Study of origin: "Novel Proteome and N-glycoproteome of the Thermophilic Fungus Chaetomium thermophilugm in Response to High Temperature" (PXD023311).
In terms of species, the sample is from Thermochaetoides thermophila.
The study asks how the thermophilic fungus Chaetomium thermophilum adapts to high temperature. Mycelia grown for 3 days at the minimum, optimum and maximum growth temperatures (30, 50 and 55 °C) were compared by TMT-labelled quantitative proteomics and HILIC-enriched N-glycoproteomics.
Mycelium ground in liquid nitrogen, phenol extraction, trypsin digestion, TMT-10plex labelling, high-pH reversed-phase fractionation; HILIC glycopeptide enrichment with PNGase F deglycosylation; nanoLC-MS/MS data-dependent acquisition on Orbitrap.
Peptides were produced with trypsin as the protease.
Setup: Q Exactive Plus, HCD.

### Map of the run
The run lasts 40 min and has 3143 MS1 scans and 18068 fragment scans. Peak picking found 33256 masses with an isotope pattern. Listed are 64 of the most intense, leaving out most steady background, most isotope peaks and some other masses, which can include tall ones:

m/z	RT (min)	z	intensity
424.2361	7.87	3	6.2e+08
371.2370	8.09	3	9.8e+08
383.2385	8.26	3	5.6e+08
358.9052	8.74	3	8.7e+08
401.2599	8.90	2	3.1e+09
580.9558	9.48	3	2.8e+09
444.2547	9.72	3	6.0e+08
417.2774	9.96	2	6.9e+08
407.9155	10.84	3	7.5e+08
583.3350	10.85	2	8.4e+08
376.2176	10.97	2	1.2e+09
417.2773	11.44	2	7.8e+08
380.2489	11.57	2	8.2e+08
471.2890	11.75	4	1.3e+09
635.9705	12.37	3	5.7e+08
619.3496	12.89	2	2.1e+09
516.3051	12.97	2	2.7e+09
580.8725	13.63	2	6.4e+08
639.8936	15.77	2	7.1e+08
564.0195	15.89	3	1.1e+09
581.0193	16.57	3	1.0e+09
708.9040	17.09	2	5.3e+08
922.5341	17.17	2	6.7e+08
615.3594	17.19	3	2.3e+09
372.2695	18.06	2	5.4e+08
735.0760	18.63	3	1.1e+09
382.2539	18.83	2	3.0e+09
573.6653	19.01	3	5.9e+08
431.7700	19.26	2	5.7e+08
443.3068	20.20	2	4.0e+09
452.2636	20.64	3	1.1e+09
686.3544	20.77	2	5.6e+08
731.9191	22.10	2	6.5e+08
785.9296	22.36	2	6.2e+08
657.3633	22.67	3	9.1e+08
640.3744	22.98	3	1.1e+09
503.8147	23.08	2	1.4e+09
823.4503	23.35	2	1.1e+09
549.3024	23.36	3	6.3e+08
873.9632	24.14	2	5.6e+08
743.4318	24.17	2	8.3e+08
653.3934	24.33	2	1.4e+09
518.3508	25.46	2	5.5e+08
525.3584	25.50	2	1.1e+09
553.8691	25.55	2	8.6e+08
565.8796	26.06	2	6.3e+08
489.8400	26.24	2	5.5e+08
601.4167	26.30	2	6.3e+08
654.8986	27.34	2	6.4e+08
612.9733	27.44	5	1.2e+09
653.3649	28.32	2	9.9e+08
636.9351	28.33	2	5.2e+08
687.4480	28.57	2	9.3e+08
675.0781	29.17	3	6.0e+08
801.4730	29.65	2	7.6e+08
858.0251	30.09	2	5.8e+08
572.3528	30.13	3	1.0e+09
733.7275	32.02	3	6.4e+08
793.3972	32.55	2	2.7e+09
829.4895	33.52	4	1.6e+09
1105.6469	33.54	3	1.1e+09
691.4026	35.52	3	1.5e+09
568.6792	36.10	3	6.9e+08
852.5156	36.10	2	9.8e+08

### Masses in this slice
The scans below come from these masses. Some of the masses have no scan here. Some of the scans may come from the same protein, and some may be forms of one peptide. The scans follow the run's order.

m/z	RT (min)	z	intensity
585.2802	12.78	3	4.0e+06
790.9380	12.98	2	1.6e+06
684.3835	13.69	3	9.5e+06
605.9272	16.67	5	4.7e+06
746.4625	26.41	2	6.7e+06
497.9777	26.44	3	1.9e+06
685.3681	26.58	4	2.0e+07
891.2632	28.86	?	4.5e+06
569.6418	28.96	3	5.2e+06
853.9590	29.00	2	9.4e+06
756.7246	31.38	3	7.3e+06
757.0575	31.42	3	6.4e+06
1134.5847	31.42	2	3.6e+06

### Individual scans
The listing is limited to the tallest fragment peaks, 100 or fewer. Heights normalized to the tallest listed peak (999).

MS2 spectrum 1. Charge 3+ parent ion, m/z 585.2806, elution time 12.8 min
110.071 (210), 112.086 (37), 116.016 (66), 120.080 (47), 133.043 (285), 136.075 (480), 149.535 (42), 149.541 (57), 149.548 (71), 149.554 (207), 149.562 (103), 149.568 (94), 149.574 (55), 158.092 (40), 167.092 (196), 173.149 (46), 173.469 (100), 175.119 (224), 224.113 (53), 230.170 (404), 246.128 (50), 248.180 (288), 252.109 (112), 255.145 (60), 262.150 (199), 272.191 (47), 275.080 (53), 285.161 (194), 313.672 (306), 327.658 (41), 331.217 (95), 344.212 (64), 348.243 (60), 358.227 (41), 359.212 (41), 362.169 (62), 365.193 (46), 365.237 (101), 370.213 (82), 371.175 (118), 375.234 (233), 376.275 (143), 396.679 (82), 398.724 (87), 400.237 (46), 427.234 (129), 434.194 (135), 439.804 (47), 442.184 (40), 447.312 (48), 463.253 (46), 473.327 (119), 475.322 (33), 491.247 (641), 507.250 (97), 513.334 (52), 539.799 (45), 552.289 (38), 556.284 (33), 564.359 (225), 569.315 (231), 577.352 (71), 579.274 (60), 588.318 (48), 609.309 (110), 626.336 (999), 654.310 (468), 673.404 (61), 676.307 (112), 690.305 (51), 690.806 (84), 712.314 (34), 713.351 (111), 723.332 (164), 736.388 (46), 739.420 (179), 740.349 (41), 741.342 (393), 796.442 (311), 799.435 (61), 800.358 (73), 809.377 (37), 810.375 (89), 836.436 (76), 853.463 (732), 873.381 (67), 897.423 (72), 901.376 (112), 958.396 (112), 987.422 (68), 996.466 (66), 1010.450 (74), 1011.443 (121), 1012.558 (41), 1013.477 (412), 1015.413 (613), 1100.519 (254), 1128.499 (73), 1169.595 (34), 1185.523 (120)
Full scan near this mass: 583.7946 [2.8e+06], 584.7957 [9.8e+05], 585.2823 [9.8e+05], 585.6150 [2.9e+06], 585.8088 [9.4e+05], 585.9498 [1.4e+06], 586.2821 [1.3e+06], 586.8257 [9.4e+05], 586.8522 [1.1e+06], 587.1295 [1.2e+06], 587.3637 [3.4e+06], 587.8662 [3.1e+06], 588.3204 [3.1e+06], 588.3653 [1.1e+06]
Fragment matches: 175.119 is y1, 262.150 is y2, 375.234 is y3, 569.315 is y4, 285.161 is y4++, 626.336 is y5, 313.672 is y5++, 739.420 is y6, 370.213 is y6++, 796.442 is y7, 398.724 is y7++, 853.463 is y8, 427.234 is y8++, 507.250 is y9++, 1100.519 is y10, 712.314 is y12++, 331.217 is b1, 491.247 is b2, 654.310 is b3, 741.342 is b4, 901.376 is b5, 958.396 is b6, 1015.413 is b7, 1128.499 is b8, 1185.523 is b9, 690.305 is b10++, 158.092 is y1-NH3, 552.289 is y4-NH3, 609.309 is y5-NH3, 836.436 is y8-NH3, 996.466 is y9-NH3, 723.332 is b4-H2O, 463.253 is a2, 713.351 is a4, 873.381 is a5, 987.422 is a7, 579.274 is p-H2O+++, 224.113 is internal GH(cam)-CO, 252.109 is internal GH(cam), 275.080 is internal C(cam)GG, 365.193 is internal IGH(cam), 110.071 is imm H, 112.086 is imm R-NH3, 133.043 is imm C(cam), 136.075 is imm Y, 230.170 is tag ion, 690.806 is b10++ isotope
Best candidate: (tmt)-TC(cam)YSC(cam)GGIGH(cam)LSR
Match probability: 90%

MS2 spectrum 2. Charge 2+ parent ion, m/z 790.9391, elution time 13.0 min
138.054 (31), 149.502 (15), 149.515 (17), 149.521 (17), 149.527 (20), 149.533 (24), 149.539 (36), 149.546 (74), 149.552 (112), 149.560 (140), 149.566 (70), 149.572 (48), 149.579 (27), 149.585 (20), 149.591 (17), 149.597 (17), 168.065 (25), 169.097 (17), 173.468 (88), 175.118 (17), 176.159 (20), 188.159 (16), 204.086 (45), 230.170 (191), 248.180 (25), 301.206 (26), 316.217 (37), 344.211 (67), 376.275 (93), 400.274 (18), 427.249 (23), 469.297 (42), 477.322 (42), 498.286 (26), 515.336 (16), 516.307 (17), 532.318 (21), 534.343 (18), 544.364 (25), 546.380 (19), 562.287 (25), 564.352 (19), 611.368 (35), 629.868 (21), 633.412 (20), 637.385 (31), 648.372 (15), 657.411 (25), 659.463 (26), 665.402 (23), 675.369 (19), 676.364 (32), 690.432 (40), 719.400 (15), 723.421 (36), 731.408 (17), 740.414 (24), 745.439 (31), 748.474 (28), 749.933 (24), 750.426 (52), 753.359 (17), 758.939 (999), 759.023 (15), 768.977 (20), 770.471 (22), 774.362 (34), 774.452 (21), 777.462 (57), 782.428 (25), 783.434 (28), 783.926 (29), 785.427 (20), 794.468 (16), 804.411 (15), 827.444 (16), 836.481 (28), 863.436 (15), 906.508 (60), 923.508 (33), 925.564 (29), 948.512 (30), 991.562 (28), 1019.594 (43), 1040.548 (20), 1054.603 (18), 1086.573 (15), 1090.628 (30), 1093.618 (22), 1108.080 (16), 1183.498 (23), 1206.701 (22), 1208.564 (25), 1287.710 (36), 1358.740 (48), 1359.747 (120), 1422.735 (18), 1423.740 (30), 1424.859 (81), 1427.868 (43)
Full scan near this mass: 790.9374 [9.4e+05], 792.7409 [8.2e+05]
Fragment matches: 376.275 is y1, 477.322 is y2, 633.412 is y4, 690.432 is y5, 777.462 is y6, 906.508 is y7, 1019.594 is y8, 1090.628 is y9, 344.211 is b1, 562.287 is b3, 675.369 is b4, 804.411 is b5, 427.249 is b2-CH4SO, 498.286 is b3-CH4SO, 611.368 is b4-CH4SO, 740.414 is b5-CH4SO, 827.444 is b6-CH4SO, 1040.548 is b9-CH4SO, 316.217 is a1, 758.939 is p-CH4SO++, 782.428 is p-NH3++, 230.170 is tag ion
Best candidate: (tmt)-NM(ox)AIESGGVTK(tmt)
Match probability: 90%

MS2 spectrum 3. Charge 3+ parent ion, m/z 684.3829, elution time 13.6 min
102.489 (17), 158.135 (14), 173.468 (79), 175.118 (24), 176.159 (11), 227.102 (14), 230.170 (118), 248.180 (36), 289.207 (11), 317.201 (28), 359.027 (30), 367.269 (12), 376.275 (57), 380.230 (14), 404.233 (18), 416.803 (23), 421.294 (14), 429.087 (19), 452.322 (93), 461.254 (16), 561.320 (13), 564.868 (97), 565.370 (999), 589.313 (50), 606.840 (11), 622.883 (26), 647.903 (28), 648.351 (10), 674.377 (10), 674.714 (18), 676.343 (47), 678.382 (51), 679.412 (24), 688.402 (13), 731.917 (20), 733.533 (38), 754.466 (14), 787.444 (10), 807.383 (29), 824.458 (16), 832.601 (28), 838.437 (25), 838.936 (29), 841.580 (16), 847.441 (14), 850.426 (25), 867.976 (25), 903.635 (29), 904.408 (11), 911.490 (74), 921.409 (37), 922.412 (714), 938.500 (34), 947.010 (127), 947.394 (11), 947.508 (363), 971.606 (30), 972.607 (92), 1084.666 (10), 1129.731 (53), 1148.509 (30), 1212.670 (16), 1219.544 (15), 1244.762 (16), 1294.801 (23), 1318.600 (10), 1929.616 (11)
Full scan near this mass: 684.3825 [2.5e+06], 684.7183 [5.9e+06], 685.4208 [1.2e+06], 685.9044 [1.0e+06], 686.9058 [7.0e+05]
Fragment matches: 376.275 is y1, 733.533 is y2, 367.269 is y2++, 832.601 is y3, 416.803 is y3++, 903.635 is y4, 452.322 is y4++, 1129.731 is y6, 565.370 is y6++, 1244.762 is y7, 622.883 is y7++, 688.402 is y8++, 731.917 is y9++, 824.458 is y11++, 867.976 is y12++, 317.201 is b1, 404.233 is b2, 461.254 is b3, 589.313 is b4, 676.343 is b5, 807.383 is b6, 922.412 is b7, 1148.509 is b9, 1219.544 is b10, 1318.600 is b11, 838.437 is b12++, 904.408 is b7-H2O, 289.207 is a1, 561.320 is a4, 648.351 is a5, 678.382 is p-H2O+++, 227.102 is internal PE, 754.466 is internal PEAVK(tmt), 230.170 is tag ion, 838.936 is b12++ isotope
Best candidate: (tmt)-SSGQSMDPEAVK(tmt)K(tmt)
Match probability: 99%

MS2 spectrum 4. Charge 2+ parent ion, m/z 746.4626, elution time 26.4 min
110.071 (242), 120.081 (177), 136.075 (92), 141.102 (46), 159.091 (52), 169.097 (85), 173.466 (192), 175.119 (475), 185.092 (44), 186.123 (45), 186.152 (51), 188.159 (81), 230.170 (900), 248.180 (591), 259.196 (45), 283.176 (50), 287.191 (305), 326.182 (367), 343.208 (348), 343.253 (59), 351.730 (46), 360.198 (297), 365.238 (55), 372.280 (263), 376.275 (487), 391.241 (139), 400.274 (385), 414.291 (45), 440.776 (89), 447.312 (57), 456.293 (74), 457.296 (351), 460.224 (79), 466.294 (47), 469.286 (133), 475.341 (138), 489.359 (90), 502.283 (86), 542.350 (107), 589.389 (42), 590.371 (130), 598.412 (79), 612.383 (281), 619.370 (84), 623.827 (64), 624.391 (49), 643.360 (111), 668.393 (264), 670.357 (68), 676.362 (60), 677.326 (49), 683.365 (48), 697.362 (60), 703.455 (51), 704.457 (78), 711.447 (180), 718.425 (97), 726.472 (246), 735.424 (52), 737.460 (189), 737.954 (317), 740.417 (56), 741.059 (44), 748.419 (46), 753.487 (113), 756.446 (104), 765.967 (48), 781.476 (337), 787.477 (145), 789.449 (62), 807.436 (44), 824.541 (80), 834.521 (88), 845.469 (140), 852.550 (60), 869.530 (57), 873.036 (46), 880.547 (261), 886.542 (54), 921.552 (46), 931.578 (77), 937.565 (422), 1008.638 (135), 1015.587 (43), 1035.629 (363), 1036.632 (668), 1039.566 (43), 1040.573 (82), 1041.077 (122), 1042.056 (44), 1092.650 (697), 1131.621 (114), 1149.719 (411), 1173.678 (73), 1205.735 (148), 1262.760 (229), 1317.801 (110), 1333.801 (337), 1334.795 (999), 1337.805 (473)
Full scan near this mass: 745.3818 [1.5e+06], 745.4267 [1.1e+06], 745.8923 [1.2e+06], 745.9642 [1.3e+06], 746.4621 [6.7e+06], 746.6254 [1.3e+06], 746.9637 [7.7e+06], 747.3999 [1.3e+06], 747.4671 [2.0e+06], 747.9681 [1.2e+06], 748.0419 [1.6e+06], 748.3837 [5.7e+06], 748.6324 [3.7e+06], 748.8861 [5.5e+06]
Fragment matches: 175.119 is y1, 343.208 is y3, 456.293 is y4, 612.383 is y6, 711.447 is y7, 824.541 is y8, 1035.629 is y10, 1092.650 is y11, 1205.735 is y12, 287.191 is b1, 400.274 is b2, 457.296 is b3, 668.393 is b5, 781.476 is b6, 880.547 is b7, 937.565 is b8, 1036.632 is b9, 1149.719 is b10, 1317.801 is b12, 326.182 is y3-NH3, 921.552 is y9-NH3, 259.196 is a1, 372.280 is a2, 852.550 is a7, 1008.638 is a9, 737.460 is p-H2O++, 737.954 is p-NH3++, 141.102 is internal PA-CO, 169.097 is internal PA, 230.170 is tag ion
Best candidate: (tmt)-GLGPNLVGVIPAR
Match probability: 99%

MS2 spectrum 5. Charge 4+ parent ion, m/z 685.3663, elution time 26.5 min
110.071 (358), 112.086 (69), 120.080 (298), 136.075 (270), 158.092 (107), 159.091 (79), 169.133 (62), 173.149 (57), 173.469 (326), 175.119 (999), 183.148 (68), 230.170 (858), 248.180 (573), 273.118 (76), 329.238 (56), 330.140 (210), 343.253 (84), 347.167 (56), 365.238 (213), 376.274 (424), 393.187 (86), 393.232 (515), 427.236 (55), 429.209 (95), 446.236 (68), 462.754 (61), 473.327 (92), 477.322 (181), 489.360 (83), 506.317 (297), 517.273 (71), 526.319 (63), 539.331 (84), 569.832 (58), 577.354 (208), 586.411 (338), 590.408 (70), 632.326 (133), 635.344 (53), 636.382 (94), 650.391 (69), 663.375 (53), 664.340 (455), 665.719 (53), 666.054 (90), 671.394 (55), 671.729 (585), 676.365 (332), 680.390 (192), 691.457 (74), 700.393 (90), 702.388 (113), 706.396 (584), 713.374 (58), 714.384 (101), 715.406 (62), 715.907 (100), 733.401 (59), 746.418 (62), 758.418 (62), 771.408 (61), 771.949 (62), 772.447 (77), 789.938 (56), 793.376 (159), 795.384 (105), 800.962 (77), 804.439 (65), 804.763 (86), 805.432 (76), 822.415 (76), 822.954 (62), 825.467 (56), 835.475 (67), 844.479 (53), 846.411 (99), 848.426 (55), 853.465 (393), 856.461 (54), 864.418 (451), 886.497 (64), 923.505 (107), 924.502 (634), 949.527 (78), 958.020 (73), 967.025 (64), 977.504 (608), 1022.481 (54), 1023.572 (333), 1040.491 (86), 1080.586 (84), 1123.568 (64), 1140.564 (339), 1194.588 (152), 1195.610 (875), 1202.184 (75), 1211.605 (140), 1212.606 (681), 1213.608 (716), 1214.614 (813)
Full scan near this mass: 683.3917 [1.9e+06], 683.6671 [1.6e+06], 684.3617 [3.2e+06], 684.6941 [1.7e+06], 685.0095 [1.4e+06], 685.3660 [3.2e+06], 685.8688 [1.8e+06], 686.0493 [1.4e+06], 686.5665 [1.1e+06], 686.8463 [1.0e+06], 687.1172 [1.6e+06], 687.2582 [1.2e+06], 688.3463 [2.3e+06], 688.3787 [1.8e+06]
Fragment matches: no ion series assigned
Best candidate: not identified

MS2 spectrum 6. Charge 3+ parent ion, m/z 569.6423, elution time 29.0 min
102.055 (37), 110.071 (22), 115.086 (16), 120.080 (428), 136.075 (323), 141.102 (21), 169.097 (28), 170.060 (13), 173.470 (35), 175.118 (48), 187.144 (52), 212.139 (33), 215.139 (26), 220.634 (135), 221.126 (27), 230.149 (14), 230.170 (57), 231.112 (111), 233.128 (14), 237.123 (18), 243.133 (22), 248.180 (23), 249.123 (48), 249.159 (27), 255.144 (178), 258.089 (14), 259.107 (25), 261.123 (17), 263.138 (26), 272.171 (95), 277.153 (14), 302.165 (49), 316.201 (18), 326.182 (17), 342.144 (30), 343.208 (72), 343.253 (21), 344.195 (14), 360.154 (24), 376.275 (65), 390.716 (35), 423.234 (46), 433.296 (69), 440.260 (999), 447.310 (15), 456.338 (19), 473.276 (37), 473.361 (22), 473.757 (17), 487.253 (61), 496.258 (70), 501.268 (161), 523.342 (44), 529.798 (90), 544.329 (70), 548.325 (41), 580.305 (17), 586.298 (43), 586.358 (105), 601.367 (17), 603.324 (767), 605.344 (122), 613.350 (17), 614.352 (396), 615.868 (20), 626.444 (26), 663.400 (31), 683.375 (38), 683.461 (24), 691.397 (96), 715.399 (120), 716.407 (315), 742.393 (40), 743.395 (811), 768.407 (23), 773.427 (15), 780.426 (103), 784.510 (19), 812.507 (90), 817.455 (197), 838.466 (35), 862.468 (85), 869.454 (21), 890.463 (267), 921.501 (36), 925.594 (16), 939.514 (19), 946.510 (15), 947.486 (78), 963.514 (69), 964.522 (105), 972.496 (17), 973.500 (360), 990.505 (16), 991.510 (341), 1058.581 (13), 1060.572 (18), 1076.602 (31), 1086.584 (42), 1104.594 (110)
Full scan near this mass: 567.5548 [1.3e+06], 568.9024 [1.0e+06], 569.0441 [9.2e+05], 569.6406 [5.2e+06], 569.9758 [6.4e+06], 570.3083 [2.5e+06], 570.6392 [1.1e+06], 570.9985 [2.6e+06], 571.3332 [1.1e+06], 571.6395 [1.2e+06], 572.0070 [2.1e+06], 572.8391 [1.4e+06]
Fragment matches: 376.275 is y1, 433.296 is y2, 548.325 is y3, 605.344 is y4, 768.407 is y5, 869.454 is y6, 544.329 is b3, 691.397 is b4, 838.466 is b5, 939.514 is b6, 921.501 is b6-H2O, 663.400 is a4, 120.080 is imm F, 136.075 is imm Y, 230.170 is tag ion
Best candidate: (tmt)-SINFFTYGN(deam)GK(tmt)
Match probability: 90%

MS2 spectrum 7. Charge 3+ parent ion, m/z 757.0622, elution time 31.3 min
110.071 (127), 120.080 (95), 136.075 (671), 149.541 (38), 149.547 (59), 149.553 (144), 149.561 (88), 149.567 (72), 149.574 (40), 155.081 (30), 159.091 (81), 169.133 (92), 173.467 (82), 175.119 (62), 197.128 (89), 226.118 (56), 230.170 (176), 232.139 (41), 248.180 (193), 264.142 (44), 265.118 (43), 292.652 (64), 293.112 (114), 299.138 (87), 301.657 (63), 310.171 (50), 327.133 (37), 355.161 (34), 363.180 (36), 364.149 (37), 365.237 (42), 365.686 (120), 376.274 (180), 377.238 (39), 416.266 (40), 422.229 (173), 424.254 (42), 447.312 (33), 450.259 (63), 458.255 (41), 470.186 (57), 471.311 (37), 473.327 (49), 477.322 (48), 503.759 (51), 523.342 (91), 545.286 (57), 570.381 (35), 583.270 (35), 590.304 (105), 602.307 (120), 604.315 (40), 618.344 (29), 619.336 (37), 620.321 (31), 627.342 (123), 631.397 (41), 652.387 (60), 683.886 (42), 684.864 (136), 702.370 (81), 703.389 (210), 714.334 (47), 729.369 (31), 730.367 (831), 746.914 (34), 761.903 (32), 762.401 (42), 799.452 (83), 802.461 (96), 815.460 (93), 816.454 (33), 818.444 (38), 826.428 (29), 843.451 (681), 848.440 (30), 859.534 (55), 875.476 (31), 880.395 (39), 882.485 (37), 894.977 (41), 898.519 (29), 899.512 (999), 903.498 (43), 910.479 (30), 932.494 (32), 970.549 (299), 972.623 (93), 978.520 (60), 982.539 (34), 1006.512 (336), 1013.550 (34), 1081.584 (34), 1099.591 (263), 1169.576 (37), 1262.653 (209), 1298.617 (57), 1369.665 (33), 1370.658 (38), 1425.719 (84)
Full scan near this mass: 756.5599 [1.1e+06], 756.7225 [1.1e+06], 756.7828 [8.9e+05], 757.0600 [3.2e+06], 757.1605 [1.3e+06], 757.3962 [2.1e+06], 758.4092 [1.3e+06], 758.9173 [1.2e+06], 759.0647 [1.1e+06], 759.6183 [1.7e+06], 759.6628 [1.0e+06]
Fragment matches: 175.119 is y1, 232.139 is y2, 363.180 is y3, 590.304 is y5, 703.389 is y6, 802.461 is y7, 899.512 is y8, 450.259 is y8++, 970.549 is y9, 1099.591 is y10, 1262.653 is y11, 1425.719 is y12, 458.255 is b3, 545.286 is b4, 602.307 is b5, 730.367 is b6, 843.451 is b7, 1006.512 is b8, 1169.576 is b9, 1298.617 is b10, 1369.665 is b11, 882.485 is y8-NH3, 1081.584 is y10-H2O, 826.428 is b7-NH3, 702.370 is a6, 815.460 is a7, 978.520 is a8, 169.133 is internal PV-CO, 197.128 is internal PV, 265.118 is internal YE-CO, 293.112 is internal YE, 299.138 is internal YY-CO, 327.133 is internal YY, 364.149 is internal YEA, 424.254 is internal PVLN, 136.075 is imm Y, 230.170 is tag ion, 1370.658 is b11 isotope
Best candidate: (tmt)-GGNSGQLYYEAPVLNIMGR via the M+1 peak
Match probability: 99%

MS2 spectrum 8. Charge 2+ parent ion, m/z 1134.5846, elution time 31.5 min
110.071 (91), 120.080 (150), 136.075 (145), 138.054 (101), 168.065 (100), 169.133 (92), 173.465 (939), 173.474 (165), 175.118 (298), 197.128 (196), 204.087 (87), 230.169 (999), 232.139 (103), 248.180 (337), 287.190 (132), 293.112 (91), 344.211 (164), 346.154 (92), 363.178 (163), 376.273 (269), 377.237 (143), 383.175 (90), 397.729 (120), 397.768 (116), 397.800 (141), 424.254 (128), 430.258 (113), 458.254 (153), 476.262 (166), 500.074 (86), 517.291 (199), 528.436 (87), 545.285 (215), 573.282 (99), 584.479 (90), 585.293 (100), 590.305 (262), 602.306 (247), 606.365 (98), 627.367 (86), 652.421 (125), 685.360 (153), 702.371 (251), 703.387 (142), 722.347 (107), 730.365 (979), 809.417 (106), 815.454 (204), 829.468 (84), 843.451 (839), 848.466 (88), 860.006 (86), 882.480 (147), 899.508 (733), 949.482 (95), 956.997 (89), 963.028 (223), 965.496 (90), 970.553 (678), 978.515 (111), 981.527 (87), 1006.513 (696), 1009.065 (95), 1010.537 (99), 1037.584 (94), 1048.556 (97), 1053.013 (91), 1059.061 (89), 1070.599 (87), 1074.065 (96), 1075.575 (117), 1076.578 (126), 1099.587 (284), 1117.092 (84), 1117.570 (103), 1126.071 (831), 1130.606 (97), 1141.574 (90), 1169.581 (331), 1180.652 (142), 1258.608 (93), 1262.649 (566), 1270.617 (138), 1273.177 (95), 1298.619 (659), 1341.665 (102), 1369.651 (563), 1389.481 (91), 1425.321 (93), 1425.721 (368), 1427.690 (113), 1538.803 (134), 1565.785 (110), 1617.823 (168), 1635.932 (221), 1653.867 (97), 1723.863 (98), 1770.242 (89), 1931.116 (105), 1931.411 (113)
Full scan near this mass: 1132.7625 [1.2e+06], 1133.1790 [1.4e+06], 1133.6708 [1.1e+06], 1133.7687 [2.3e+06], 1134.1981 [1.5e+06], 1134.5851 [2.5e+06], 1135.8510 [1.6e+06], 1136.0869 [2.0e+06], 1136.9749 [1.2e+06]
Fragment matches: 175.118 is y1, 232.139 is y2, 363.178 is y3, 476.262 is y4, 590.305 is y5, 703.387 is y6, 899.508 is y8, 970.553 is y9, 1099.587 is y10, 1262.649 is y11, 1425.721 is y12, 1538.803 is y13, 1723.863 is y15, 287.190 is b1, 344.211 is b2, 458.254 is b3, 545.285 is b4, 602.306 is b5, 730.365 is b6, 843.451 is b7, 1006.513 is b8, 1169.581 is b9, 1298.619 is b10, 1369.651 is b11, 1565.785 is b13, 346.154 is y3-NH3, 573.282 is y5-NH3, 882.480 is y8-NH3, 430.258 is a3, 517.291 is a4, 702.371 is a6, 815.454 is a7, 978.515 is a8, 1141.574 is a9, 1270.617 is a10, 1341.665 is a11, 1126.071 is p-NH3++, 169.133 is internal PV-CO, 197.128 is internal PV, 293.112 is internal YE, 424.254 is internal PVLN, 136.075 is imm Y, 230.169 is tag ion
Best candidate: (tmt)-GGNSGQLYYEAPVLNIMGR
Match probability: 99%

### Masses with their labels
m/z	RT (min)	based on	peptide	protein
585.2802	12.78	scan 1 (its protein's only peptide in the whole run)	(tmt)-TC(cam)YSC(cam)GGIGH(cam)LSR	DNA-binding protein hexbp-like protein (G0SEG0) (rests on one peptide)
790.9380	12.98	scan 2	(tmt)-NM(ox)AIESGGVTK(tmt)	Mitochondrial carrier protein rim2-like protein (G0S0X4)
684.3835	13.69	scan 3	(tmt)-SSGQSMDPEAVK(tmt)K(tmt)	TUG ubiquitin-like domain-containing protein (G0SBN2)
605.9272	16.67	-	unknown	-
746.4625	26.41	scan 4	(tmt)-GLGPNLVGVIPAR	Mitochondrial carrier protein rim2-like protein (G0S0X4)
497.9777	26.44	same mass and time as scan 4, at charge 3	(tmt)-GLGPNLVGVIPAR	Mitochondrial carrier protein rim2-like protein (G0S0X4)
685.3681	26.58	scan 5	unknown	-
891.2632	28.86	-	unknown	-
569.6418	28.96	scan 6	(tmt)-SINFFTYGN(deam)GK(tmt)	Mitochondrial carrier protein rim2-like protein (G0S0X4)
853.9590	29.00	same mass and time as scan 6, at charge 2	(tmt)-SINFFTYGN(deam)GK(tmt)	Mitochondrial carrier protein rim2-like protein (G0S0X4)
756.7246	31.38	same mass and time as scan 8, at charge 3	(tmt)-GGNSGQLYYEAPVLNIMGR	TUG ubiquitin-like domain-containing protein (G0SBN2)
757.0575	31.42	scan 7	(tmt)-GGNSGQLYYEAPVLNIMGR via the M+1 peak	TUG ubiquitin-like domain-containing protein (G0SBN2)
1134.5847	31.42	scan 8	(tmt)-GGNSGQLYYEAPVLNIMGR	TUG ubiquitin-like domain-containing protein (G0SBN2)

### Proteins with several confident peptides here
- Scans 2, 4 and 6: 3 peptides of Mitochondrial carrier protein rim2-like protein (CTHT_0011570, G0S0X4, Chaetomium thermophilum). These scans cover residues 136-159 and 207-217 of its 382 residues.
- Scans 3, 7 and 8: 2 peptides of TUG ubiquitin-like domain-containing protein (CTHT_0054180, G0SBN2, Chaetomium thermophilum). These scans cover residues 126-144 and 450-462 of its 474 residues.